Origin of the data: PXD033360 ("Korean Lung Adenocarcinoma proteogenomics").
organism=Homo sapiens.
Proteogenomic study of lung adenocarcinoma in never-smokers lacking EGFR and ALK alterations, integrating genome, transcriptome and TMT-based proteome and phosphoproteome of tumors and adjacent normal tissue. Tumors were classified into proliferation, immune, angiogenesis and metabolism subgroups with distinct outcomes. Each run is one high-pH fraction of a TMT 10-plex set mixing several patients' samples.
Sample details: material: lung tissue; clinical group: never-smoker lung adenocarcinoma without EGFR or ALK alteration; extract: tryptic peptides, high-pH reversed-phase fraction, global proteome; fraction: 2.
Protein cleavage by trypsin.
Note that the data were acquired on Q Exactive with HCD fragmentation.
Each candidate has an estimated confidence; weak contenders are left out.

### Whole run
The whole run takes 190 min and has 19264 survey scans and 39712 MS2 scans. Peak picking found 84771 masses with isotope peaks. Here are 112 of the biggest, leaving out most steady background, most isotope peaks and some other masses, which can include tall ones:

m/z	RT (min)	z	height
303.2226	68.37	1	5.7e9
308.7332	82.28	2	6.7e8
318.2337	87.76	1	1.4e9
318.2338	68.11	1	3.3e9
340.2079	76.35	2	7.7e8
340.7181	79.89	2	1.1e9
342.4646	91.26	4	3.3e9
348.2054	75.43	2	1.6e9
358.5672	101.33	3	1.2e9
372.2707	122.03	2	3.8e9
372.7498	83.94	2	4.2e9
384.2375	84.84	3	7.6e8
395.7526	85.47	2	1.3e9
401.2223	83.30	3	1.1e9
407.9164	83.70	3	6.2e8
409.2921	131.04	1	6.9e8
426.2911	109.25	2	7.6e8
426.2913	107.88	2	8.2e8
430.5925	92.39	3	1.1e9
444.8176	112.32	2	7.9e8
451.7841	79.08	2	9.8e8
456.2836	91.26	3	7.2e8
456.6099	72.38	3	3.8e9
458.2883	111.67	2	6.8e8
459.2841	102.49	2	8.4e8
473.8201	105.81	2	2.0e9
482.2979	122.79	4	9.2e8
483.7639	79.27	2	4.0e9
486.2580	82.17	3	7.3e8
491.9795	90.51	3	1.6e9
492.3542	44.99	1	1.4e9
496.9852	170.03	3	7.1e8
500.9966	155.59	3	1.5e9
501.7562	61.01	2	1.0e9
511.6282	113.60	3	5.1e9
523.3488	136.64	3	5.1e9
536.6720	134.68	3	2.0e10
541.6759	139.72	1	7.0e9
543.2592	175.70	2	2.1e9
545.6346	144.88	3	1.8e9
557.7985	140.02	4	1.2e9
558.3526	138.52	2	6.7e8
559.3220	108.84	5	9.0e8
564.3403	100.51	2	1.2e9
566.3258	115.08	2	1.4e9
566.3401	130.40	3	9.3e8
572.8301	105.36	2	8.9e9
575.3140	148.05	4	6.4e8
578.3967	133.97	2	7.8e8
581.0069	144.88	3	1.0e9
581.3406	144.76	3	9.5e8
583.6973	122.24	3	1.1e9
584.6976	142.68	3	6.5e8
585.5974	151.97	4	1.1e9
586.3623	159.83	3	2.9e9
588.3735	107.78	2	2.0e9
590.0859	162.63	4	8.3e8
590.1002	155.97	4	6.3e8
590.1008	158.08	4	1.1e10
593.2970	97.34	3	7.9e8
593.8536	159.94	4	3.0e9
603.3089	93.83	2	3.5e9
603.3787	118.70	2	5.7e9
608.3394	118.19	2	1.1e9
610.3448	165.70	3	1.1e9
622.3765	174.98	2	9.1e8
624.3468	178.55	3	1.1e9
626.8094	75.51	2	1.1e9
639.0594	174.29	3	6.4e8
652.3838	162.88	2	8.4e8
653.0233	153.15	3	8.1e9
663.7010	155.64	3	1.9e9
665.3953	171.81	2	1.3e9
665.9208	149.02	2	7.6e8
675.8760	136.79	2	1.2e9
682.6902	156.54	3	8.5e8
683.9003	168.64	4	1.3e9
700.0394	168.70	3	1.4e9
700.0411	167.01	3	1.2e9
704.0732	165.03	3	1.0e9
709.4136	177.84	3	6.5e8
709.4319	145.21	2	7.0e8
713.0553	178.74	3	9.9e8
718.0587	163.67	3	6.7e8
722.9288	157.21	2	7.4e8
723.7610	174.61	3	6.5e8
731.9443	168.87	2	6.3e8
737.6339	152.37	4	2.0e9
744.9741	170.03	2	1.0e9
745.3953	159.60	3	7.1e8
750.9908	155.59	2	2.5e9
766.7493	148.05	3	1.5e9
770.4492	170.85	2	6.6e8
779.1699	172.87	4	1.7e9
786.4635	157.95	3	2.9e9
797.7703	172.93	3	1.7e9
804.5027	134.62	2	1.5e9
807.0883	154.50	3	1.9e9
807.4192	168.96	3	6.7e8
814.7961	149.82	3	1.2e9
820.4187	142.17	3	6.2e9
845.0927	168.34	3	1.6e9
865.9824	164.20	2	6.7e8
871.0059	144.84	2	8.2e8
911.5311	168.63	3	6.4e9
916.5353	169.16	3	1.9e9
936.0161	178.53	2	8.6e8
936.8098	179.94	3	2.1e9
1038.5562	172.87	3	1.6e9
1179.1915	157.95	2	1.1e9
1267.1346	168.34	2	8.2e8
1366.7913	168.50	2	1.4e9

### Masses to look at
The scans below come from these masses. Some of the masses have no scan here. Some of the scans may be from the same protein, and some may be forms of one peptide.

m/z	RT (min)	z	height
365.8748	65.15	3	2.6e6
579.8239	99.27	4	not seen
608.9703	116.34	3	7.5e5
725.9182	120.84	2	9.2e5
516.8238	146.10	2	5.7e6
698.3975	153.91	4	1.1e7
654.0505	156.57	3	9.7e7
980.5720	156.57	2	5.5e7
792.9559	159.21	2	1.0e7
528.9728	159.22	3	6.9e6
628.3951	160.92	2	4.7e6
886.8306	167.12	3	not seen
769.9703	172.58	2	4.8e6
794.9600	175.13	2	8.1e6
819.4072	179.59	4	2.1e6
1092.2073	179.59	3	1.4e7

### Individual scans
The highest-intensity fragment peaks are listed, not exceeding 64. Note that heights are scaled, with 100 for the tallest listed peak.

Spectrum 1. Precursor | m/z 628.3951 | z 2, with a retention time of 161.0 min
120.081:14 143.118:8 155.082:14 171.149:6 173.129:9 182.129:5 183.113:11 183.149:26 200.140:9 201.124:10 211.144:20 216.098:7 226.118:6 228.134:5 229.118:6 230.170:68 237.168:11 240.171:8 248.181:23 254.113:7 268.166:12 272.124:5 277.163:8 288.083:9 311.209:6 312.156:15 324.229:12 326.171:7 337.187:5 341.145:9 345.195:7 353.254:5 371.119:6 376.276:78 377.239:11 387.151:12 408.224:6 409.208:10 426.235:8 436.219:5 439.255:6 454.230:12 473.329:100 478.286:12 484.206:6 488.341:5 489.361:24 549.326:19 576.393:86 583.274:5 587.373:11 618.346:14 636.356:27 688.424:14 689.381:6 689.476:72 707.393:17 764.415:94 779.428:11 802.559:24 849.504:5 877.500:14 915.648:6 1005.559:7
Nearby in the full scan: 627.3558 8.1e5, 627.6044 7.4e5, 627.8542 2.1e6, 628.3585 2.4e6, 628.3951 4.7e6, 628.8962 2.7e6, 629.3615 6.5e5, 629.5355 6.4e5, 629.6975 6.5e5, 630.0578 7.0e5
Fragment assignments: 376.276 (y1 +K[+229.1629]); 489.361 (y2 +L); 576.393 (y3 +S); 689.476 (y4 +I); 802.559 (y5 +L); 915.648 (y6 +L); 341.145 (b4); 454.230 (b5 +L); 436.219 (b5-H2O); 216.098 (a3); 426.235 (a5); 226.118 (internal-AGP); 268.166 (internal-GPL); 324.229 (internal-PLL); 230.170 (cleaved tag)
Peptide candidates: {"DAGPLLISLK[+229.1629]": "almost certain, 99%"}
From: Coronin-1A (CORO1A, P31146)

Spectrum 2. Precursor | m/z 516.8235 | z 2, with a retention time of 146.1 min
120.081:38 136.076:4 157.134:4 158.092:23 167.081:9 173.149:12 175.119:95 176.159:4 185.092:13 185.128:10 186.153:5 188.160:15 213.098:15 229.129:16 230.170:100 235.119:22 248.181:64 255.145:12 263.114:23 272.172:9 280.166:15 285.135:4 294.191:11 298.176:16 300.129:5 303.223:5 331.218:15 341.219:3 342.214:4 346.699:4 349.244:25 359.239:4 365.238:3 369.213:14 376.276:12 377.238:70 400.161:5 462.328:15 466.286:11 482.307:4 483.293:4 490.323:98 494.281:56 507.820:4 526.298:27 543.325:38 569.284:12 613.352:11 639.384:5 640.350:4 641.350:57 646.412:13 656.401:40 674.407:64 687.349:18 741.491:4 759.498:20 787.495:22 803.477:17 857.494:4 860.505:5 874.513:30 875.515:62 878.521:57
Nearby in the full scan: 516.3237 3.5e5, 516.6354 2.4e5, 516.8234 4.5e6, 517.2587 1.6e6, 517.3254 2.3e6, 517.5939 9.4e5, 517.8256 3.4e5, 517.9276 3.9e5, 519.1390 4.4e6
Fragment assignments: 175.119 (y1 +R); 359.239 (y3 +LA); 543.325 (y5 +PS); 377.238 (b1 +[+229.1629]-F); 490.323 (b2 +L); 674.407 (b4 +PS); 787.495 (b5 +L); 158.092 (y1-NH3); 229.129 (y2-NH3); 342.214 (y3-NH3); 526.298 (y5-NH3); 639.384 (y6-NH3); 349.244 (a1); 462.328 (a2); 646.412 (a4); 759.498 (a5); 507.820 (parent-H2O^2); 157.134 (internal-LA-CO); 167.081 (internal-PS-H2O); 185.092 (internal-PS); 185.128 (internal-LA); 280.166 (internal-LPS-H2O); 298.176 (internal-LPS); 369.213 (internal-PSLA); 120.081 (imm(F)); 230.170 (cleaved tag)
Peptide candidates: {"[+229.1629]-FLPSLAR": "highly likely, 95%"}
From: von Willebrand factor A domain-containing protein 8 (VWA8, A3KMH1)

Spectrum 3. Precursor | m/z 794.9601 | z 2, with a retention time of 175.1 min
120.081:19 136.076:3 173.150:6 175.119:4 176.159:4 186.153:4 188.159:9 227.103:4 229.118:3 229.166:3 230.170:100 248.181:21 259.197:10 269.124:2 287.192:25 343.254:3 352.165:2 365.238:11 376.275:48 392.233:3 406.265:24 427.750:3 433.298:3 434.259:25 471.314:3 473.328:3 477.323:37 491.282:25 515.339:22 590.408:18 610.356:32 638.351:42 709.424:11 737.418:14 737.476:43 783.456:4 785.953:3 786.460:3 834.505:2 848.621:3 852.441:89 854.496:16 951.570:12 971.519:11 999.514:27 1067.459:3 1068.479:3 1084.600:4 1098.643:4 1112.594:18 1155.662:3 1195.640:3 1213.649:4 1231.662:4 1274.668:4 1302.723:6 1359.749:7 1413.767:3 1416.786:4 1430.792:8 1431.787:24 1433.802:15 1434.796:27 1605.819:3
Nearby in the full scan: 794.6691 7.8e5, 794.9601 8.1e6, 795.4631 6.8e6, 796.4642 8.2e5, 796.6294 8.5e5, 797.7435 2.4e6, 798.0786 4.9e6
Fragment assignments: 376.275 (y1 +K[+229.1629]); 477.323 (y2 +T); 590.408 (y3 +L); 737.476 (y4 +F); 951.570 (y6 +VD); 1098.643 (y7 +F); 1155.662 (y8 +G); 1302.723 (y9 +F); 287.192 (b1 +[+229.1629]-G); 434.259 (b2 +F); 491.282 (b3 +G); 638.351 (b4 +F); 737.418 (b5 +V); 852.441 (b6 +D); 999.514 (b7 +F); 1112.594 (b8 +L); 1213.649 (b9 +T); 1195.640 (b9-H2O); 259.197 (a1); 406.265 (a2); 610.356 (a4); 709.424 (a5); 971.519 (a7); 1084.600 (a8); 785.953 (parent-H2O^2); 352.165 (internal-FGF); 120.081 (imm(F)); 230.170 (cleaved tag); 786.460 (parent-H2O^2 isotope)
Peptide candidates: {"[+229.1629]-GFGFVDFLTK[+229.1629]": "almost certain, 99%"}
From: Probable RNA-binding protein 19 (RBM19, Q9Y4C8)

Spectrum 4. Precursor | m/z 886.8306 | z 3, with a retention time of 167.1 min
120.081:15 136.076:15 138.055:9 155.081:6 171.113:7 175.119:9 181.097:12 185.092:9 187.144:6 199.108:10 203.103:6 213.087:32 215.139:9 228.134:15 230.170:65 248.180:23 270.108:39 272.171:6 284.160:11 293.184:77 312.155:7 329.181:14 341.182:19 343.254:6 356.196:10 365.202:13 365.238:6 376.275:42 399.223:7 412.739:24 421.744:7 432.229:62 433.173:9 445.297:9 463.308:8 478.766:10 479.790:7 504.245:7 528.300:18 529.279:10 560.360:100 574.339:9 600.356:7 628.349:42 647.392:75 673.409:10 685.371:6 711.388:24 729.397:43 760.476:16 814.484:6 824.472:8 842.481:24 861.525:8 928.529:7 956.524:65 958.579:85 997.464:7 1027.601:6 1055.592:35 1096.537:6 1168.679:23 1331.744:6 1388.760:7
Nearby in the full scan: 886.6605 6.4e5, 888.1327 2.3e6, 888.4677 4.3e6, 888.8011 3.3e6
Fragment assignments: 376.275 (y1 +K[+229.1629]); 463.308 (y2 +S); 560.360 (y3 +P); 647.392 (y4 +S); 760.476 (y5 +I); 861.525 (y6 +T); 958.579 (y7 +P); 479.790 (y7^2); 432.229 (b2 +[+229.1629]-SD); 529.279 (b3 +P); 628.349 (b4 +V); 729.397 (b5 +T); 842.481 (b6 +L); 956.524 (b7 +N); 1055.592 (b8 +V); 1168.679 (b9 +L); 1331.744 (b10 +Y); 1388.760 (b11 +G); 445.297 (y2-H2O); 272.171 (y3-NH3^2); 711.388 (b5-H2O); 824.472 (b6-H2O); 600.356 (a4); 814.484 (a6); 928.529 (a7); 1027.601 (a8); 155.081 (internal-GP); 171.113 (internal-PT-CO); 181.097 (internal-PT-H2O); 185.092 (internal-SP); 187.144 (internal-TL-CO); 199.108 (internal-PT); 213.087 (internal-DP); 215.139 (internal-TL); 228.134 (internal-LN); 270.108 (internal-GPD); 312.155 (internal-DPV); 329.181 (internal-TLN); 399.223 (internal-PTIS); 433.173 (internal-YGPD); 136.076 (imm(Y)); 230.170 (cleaved tag)
Peptide candidates: {"[+229.1629]-SDPVTLNVLYGPDVPTISPSK[+229.1629] isolated at M+1": "almost certain, 99%"}
From: Cell adhesion molecule CEACAM6 (CEACAM6, P40199)

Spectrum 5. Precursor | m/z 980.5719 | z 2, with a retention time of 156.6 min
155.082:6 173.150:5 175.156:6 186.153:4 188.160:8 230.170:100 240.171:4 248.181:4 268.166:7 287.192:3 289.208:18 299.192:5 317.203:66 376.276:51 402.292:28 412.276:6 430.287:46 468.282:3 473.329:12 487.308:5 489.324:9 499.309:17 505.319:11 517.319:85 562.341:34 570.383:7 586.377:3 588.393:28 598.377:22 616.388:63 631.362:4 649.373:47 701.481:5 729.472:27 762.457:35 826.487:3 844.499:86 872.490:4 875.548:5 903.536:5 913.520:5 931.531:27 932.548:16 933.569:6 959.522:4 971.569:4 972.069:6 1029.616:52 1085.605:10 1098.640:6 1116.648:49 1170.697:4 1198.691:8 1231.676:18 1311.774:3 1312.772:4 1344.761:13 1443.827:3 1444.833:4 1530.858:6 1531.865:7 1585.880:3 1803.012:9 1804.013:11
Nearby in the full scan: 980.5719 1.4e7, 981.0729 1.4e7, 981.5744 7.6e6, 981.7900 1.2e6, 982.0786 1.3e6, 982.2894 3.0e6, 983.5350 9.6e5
Fragment assignments: 376.276 (y1 +K[+229.1629]); 505.319 (y2 +E); 562.341 (y3 +G); 649.373 (y4 +S); 762.457 (y5 +L); 875.548 (y6 +I); 1029.616 (y8 +PG); 1116.648 (y9 +S); 1231.676 (y10 +D); 1344.761 (y11 +I); 1443.827 (y12 +V); 1530.858 (y13 +S); 317.203 (b1 +[+229.1629]-S); 430.287 (b2 +I); 517.319 (b3 +S); 616.388 (b4 +V); 729.472 (b5 +I); 844.499 (b6 +D); 931.531 (b7 +S); 1085.605 (b9 +PG); 1198.691 (b10 +I); 1311.774 (b11 +L); 487.308 (y2-H2O); 631.362 (y4-H2O); 1098.640 (y9-H2O); 412.276 (b2-H2O); 499.309 (b3-H2O); 598.377 (b4-H2O); 826.487 (b6-H2O); 913.520 (b7-H2O); 289.208 (a1); 402.292 (a2); 489.324 (a3); 588.393 (a4); 701.481 (a5); 903.536 (a7); 1170.697 (a10); 971.569 (parent-H2O^2); 972.069 (parent-NH3^2); 155.082 (internal-PG); 268.166 (internal-PGI); 468.282 (internal-PGILS); 230.170 (cleaved tag); 1312.772 (b11 isotope); 1444.833 (y12 isotope); 1531.865 (y13 isotope)
Peptide candidates: {"[+229.1629]-SISVIDSPGILSGEK[+229.1629]": "almost certain, 99%"}
From: EH domain-containing protein 4 (EHD4, Q9H223)

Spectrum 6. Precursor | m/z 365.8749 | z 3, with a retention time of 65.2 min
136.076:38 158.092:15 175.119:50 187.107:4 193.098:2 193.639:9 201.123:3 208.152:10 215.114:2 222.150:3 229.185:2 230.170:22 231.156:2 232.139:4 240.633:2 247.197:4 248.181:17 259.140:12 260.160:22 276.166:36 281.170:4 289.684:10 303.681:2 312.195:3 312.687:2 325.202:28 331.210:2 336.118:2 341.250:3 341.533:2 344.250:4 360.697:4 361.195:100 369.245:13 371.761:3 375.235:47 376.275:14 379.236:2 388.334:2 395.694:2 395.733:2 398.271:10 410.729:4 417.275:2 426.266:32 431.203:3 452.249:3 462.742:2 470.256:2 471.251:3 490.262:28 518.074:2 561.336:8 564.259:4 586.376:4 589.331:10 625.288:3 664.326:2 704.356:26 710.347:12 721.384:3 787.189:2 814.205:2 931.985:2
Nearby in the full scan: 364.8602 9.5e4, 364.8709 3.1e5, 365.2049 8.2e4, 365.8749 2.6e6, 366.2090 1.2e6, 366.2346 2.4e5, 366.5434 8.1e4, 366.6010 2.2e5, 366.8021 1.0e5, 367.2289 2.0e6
Fragment assignments: 175.119 (y1 +R); 276.166 (y2 +T); 375.235 (y3 +V); 490.262 (y4 +D); 710.347 (y6 +GY); 193.639 (b1^2 +[+229.1629]-R); 222.150 (b2^2 +G); 303.681 (b3^2 +Y); 721.384 (b4 +D); 361.195 (b4^2); 410.729 (b5^2 +V); 158.092 (y1-NH3); 259.140 (y2-NH3); 426.266 (b2-NH3); 589.331 (b3-NH3); 704.356 (b4-NH3); 452.249 (b6-H2O^2); 201.123 (internal-VT); 336.118 (internal-GYD); 136.076 (imm(Y)); 230.170 (cleaved tag)
Peptide candidates: {"[+229.1629]-RGYDVTR": "almost certain, 99%"}
From: NADP-dependent malic enzyme, mitochondrial (ME3, Q16798)

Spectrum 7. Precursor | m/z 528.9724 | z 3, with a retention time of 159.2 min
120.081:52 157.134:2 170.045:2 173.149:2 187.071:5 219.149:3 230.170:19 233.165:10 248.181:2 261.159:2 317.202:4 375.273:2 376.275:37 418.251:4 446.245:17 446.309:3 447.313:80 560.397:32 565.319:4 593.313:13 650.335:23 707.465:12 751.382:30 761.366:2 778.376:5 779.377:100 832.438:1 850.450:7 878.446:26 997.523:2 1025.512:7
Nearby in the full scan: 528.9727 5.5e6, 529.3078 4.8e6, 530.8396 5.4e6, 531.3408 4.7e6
Fragment assignments: 376.275 (y1 +K[+229.1629]); 447.313 (y2 +A); 560.397 (y3 +L); 707.465 (y4 +F); 317.202 (b1 +[+229.1629]-S); 446.245 (b2 +E); 593.313 (b3 +F); 650.335 (b4 +G); 779.377 (b5 +E); 878.446 (b6 +V); 1025.512 (b7 +F); 761.366 (b5-H2O); 418.251 (a2); 565.319 (a3); 751.382 (a5); 850.450 (a6); 997.523 (a7); 187.071 (internal-GE); 233.165 (internal-FL-CO); 261.159 (internal-FL); 120.081 (imm(F)); 230.170 (cleaved tag)
Peptide candidates: {"[+229.1629]-SEFGEVFLAK[+229.1629]": "almost certain, 99%"}
From: Inactive tyrosine-protein kinase 7 (PTK7, Q13308)

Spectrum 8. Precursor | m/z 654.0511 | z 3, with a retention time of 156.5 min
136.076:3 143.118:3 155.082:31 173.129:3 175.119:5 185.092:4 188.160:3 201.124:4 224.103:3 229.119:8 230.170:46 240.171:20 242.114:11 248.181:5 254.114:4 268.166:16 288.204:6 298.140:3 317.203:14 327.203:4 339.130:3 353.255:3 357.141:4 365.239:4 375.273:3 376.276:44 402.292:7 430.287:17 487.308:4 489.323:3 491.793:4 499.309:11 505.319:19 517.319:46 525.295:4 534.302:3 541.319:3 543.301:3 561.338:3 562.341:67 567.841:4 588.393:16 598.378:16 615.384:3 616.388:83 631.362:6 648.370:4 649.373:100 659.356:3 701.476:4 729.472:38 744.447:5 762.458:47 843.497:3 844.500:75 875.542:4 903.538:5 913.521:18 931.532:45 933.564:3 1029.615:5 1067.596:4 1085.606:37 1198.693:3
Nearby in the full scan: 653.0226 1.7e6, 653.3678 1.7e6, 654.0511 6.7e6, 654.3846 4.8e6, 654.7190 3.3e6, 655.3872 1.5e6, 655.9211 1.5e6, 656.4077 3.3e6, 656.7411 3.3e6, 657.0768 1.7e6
Same neutral mass as scan 5, at another charge and at about the same time. The peaks in common include that scan's b10, y1, y2, y3, y4, y5, y6 and y8.
Fragment assignments: 376.276 (y1 +K[+229.1629]); 505.319 (y2 +E); 562.341 (y3 +G); 649.373 (y4 +S); 762.458 (y5 +L); 875.542 (y6 +I); 1029.615 (y8 +PG); 317.203 (b1 +[+229.1629]-S); 430.287 (b2 +I); 517.319 (b3 +S); 616.388 (b4 +V); 729.472 (b5 +I); 844.500 (b6 +D); 931.532 (b7 +S); 1085.606 (b9 +PG); 1198.693 (b10 +I); 487.308 (y2-H2O); 631.362 (y4-H2O); 744.447 (y5-H2O); 499.309 (b3-H2O); 598.378 (b4-H2O); 913.521 (b7-H2O); 1067.596 (b9-H2O); 402.292 (a2); 489.323 (a3); 588.393 (a4); 701.476 (a5); 903.538 (a7); 648.370 (parent-NH3^3); 155.082 (internal-PG); 173.129 (internal-IS-CO); 185.092 (internal-SP); 201.124 (internal-IS); 224.103 (internal-SPG-H2O); 229.119 (internal-ID); 242.114 (internal-SPG); 268.166 (internal-PGI); 357.141 (internal-DSPG); 230.170 (cleaved tag)
Peptide candidates: {"[+229.1629]-SISVIDSPGILSGEK[+229.1629]": "almost certain, 99%"}
From: EH domain-containing protein 4 (EHD4, Q9H223)

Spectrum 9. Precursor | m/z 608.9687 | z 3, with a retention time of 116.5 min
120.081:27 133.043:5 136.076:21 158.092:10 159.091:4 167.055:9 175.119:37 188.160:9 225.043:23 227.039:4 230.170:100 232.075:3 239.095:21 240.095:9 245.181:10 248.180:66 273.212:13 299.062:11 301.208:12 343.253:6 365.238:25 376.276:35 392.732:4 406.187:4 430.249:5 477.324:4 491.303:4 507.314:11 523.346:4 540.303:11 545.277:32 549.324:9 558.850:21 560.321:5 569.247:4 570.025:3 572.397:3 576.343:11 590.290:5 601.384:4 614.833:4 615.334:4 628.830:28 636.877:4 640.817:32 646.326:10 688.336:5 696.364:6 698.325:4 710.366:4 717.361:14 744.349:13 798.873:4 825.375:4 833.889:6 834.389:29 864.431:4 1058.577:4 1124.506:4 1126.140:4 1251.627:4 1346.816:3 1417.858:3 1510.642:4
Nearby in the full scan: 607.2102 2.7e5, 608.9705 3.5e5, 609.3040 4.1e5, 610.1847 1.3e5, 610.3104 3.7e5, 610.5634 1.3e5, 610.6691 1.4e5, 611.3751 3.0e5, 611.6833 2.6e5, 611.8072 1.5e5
Fragment assignments: none
Peptide candidates: unknown

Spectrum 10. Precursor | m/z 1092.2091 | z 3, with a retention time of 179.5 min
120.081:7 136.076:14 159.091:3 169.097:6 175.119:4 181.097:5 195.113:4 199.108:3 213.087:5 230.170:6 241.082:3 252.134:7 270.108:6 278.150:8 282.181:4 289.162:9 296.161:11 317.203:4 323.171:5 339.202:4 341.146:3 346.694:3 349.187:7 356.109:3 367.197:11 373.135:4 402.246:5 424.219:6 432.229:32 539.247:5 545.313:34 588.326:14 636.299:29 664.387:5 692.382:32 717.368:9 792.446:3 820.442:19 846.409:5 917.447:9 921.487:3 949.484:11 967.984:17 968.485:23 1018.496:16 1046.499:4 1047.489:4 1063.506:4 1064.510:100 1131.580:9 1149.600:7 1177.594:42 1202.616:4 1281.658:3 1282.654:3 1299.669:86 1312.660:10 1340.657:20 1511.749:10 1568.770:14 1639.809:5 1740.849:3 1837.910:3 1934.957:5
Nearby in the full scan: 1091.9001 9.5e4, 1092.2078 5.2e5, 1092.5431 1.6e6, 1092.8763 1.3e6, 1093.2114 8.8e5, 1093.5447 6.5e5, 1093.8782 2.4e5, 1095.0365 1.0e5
Fragment assignments: 175.119 (y1 +R); 289.162 (y3 +GG); 402.246 (y4 +L); 588.326 (y5 +W); 717.368 (y6 +E); 846.409 (y7 +E); 917.447 (y8 +A); 1018.496 (y9 +T); 1131.580 (y10 +L); 1202.616 (y11 +A); 1299.669 (y12 +P); 1511.749 (y14 +PD); 1568.770 (y15 +G); 1639.809 (y16 +A); 1740.849 (y17 +T); 1837.910 (y18 +P); 1934.957 (y19 +P); 967.984 (y19^2); 317.203 (b1 +[+229.1629]-S); 432.229 (b2 +D); 545.313 (b3 +L); 692.382 (b4 +F); 820.442 (b5 +Q); 949.484 (b6 +E); 1064.510 (b7 +D); 1177.594 (b8 +L); 1340.657 (b9 +Y); 1281.658 (y12-H2O); 1282.654 (y12-NH3); 1046.499 (b7-H2O); 1047.489 (b7-NH3); 664.387 (a4); 792.446 (a5); 921.487 (a6); 1149.600 (a8); 1312.660 (a9); 169.097 (internal-PA); 181.097 (internal-PT-H2O); 195.113 (internal-PP); 199.108 (internal-PT); 213.087 (internal-PD); 270.108 (internal-GPD); 278.150 (internal-PPT-H2O); 282.181 (internal-PAL); 296.161 (internal-PPT); 341.146 (internal-AGPD); 367.197 (internal-PPTA); 373.135 (internal-QED); 424.219 (internal-PPTAG); 539.247 (internal-PTAGPD); 120.081 (imm(F)); 136.076 (imm(Y)); 159.091 (imm(W)); 230.170 (cleaved tag); 968.485 (y19^2 isotope)
Peptide candidates: {"[+229.1629]-SDLFQEDLYPPTAGPDPALTAEEWLGGR": "almost certain, 99%"}
From: Coronin-1A (CORO1A, P31146)

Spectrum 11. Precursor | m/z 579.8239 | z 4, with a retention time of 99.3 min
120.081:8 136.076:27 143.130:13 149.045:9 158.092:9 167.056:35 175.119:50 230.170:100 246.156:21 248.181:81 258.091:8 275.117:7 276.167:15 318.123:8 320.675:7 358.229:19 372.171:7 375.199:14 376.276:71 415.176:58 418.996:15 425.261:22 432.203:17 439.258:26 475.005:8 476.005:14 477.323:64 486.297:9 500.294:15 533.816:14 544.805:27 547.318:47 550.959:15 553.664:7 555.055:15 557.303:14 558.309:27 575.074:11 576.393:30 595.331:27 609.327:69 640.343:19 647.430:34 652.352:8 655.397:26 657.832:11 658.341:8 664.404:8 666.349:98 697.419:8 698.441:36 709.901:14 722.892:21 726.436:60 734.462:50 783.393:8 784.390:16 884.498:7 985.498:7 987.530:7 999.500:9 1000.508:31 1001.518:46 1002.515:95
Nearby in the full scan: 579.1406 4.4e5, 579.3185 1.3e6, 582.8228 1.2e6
Fragment assignments: 376.276 (y1 +K[+229.1629]); 477.323 (y2 +T); 576.393 (y3 +V); 647.430 (y4 +A); 734.462 (y5 +S); 439.258 (b5^2); 544.805 (b7^2 +PN); 609.327 (b8^2 +E); 666.349 (b9^2 +N); 722.892 (b10^2 +L); 697.419 (b4-NH3); 657.832 (b9-NH3^2); 575.074 (parent-H2O^4); 136.076 (imm(Y)); 230.170 (cleaved tag)
Peptide candidates: {"[+229.1629]-RLSQYPNENLHSAVTK[+229.1629] isolated at M+1": "highly likely, 85%"}
From: von Willebrand factor A domain-containing protein 8 (VWA8, A3KMH1)

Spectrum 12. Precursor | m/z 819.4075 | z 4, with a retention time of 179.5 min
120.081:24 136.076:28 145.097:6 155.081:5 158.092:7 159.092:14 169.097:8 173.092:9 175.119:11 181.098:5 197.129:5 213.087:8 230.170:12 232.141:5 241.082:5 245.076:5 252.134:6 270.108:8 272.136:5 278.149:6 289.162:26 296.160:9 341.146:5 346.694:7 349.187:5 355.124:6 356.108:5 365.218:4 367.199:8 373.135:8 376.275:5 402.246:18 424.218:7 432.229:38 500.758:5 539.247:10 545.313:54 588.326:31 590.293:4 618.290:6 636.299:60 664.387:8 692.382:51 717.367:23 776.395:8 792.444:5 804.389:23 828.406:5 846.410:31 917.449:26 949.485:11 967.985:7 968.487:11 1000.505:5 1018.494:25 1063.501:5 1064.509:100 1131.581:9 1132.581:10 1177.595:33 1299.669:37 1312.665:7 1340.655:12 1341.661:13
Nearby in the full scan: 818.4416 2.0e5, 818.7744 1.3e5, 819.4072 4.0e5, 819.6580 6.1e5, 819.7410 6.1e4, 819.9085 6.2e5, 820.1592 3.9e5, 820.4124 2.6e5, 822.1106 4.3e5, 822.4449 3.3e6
The same neutral mass as scan 10, in a different charge state and at about the same time. The peaks in common include that scan's y5, y6, y7, y8, y9, y10, y12 and y19^2.
Fragment assignments: 175.119 (y1 +R); 232.141 (y2 +G); 289.162 (y3 +G); 402.246 (y4 +L); 588.326 (y5 +W); 717.367 (y6 +E); 846.410 (y7 +E); 917.449 (y8 +A); 1018.494 (y9 +T); 1131.581 (y10 +L); 1299.669 (y12 +PA); 967.985 (y19^2); 432.229 (b2 +[+229.1629]-SD); 545.313 (b3 +L); 692.382 (b4 +F); 949.485 (b6 +QE); 1064.509 (b7 +D); 1177.595 (b8 +L); 1340.655 (b9 +Y); 158.092 (y1-NH3); 272.136 (y3-NH3); 828.406 (y7-H2O); 664.387 (a4); 1312.665 (a9); 145.097 (internal-TA-CO); 155.081 (internal-GP); 169.097 (internal-PA); 173.092 (internal-TA); 213.087 (internal-PD); 245.076 (internal-ED); 270.108 (internal-GPD); 278.149 (internal-PPT-H2O); 296.160 (internal-PPT); 341.146 (internal-AGPD); 355.124 (internal-QED-H2O); 367.199 (internal-PPTA); 373.135 (internal-QED); 424.218 (internal-PPTAG); 539.247 (internal-PTAGPD); 120.081 (imm(F)); 136.076 (imm(Y)); 159.092 (imm(W)); 230.170 (cleaved tag); 968.487 (y19^2 isotope); 1132.581 (y10 isotope); 1341.661 (b9 isotope)
Peptide candidates: {"[+229.1629]-SDLFQEDLYPPTAGPDPALTAEEWLGGR": "almost certain, 99%"}
From: Coronin-1A (CORO1A, P31146)

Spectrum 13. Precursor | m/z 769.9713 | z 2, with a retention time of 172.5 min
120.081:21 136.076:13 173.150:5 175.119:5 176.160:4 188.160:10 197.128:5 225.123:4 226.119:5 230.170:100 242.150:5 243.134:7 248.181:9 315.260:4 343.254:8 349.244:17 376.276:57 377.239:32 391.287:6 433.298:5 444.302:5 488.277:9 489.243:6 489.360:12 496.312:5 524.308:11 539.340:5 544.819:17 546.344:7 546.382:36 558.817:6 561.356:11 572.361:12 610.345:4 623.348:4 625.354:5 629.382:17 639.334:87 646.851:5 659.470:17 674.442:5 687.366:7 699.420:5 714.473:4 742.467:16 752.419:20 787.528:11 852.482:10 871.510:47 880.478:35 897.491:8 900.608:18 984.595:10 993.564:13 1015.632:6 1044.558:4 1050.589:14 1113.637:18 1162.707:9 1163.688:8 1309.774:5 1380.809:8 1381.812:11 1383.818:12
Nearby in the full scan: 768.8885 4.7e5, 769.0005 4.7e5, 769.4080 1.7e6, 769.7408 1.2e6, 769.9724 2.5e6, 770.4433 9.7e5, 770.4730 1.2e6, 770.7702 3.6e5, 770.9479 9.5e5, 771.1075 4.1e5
Fragment assignments: 376.276 (y1 +K[+229.1629]); 489.360 (y2 +I); 546.382 (y3 +G); 659.470 (y4 +L); 787.528 (y5 +Q); 900.608 (y6 +I); 1015.632 (y7 +D); 1162.707 (y8 +F); 377.239 (b1 +[+229.1629]-F); 524.308 (b2 +F); 639.334 (b3 +D); 752.419 (b4 +I); 880.478 (b5 +Q); 993.564 (b6 +L); 1050.589 (b7 +G); 349.244 (a1); 496.312 (a2); 852.482 (a5); 242.150 (internal-IQ); 120.081 (imm(F)); 230.170 (cleaved tag)
Peptide candidates: {"[+229.1629]-FFDIQLGIK[+229.1629]": "almost certain, 99%"}
From: Mammalian ependymin-related protein 1 (EPDR1, Q9UM22)

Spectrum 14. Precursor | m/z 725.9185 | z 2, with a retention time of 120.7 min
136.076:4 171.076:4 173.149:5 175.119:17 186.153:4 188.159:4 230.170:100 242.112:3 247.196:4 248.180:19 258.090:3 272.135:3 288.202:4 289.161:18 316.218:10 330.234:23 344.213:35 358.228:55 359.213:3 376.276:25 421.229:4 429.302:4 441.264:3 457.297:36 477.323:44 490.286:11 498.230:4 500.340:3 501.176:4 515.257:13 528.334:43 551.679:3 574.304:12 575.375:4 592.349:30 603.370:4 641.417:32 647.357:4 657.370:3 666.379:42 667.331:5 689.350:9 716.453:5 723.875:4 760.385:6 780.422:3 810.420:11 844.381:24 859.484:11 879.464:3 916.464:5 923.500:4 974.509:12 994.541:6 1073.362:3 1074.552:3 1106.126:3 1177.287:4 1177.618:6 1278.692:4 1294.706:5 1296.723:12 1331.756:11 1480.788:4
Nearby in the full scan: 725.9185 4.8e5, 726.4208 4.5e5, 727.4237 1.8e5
Fragment assignments: 376.276 (y1 +K[+229.1629]); 477.323 (y2 +T); 592.349 (y3 +D); 810.420 (y4 +W[+31.9898]); 923.500 (y5 +L); 994.541 (y6 +A); 358.228 (b1 +[+229.1629]-Q); 457.297 (b2 +V); 528.334 (b3 +A); 641.417 (b4 +L); 859.484 (b5 +W[+31.9898]); 974.509 (b6 +D); 330.234 (a1); 429.302 (a2); 500.340 (a3); 230.170 (cleaved tag)
Peptide candidates: {"[+229.1629]-QVALW[+31.9898]DTK[+229.1629]": "highly likely, 90%"}
From: Coronin-1A (CORO1A, P31146)

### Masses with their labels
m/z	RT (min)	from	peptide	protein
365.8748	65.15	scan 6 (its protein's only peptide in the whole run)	[+229.1629]-RGYDVTR	ME3 (rests on one peptide)
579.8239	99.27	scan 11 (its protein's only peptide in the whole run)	[+229.1629]-RLSQYPNENLHSAVTK[+229.1629] isolated at M+1	VWA8 (rests on one peptide)
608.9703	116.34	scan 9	no label	-
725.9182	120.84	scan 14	[+229.1629]-QVALW[+31.9898]DTK[+229.1629]	CORO1A
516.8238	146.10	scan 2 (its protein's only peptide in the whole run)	[+229.1629]-FLPSLAR	VWA8 (rests on one peptide)
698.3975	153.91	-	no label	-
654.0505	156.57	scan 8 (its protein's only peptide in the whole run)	[+229.1629]-SISVIDSPGILSGEK[+229.1629]	EHD4 (rests on one peptide)
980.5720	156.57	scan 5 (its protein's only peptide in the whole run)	[+229.1629]-SISVIDSPGILSGEK[+229.1629]	EHD4 (rests on one peptide)
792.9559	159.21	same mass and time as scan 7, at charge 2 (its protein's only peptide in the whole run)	[+229.1629]-SEFGEVFLAK[+229.1629]	PTK7 (rests on one peptide)
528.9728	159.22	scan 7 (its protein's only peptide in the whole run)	[+229.1629]-SEFGEVFLAK[+229.1629]	PTK7 (rests on one peptide)
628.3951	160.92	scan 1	DAGPLLISLK[+229.1629]	CORO1A
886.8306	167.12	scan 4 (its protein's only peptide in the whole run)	[+229.1629]-SDPVTLNVLYGPDVPTISPSK[+229.1629] isolated at M+1	CEACAM6 (rests on one peptide)
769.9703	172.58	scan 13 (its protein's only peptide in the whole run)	[+229.1629]-FFDIQLGIK[+229.1629]	EPDR1 (rests on one peptide)
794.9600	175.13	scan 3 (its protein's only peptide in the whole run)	[+229.1629]-GFGFVDFLTK[+229.1629]	RBM19 (rests on one peptide)
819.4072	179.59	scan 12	[+229.1629]-SDLFQEDLYPPTAGPDPALTAEEWLGGR	CORO1A
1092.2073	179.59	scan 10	[+229.1629]-SDLFQEDLYPPTAGPDPALTAEEWLGGR	CORO1A

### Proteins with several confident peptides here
- Scans 1, 10, 12 and 14: 3 peptides of Coronin-1A (CORO1A, P31146). These scans cover residues 246-253 and 356-393 of its 461 residues.
- Scans 2 and 11: 2 peptides of von Willebrand factor A domain-containing protein 8 (VWA8, A3KMH1). These scans cover residues 668-683 and 689-695 of its 1905 residues.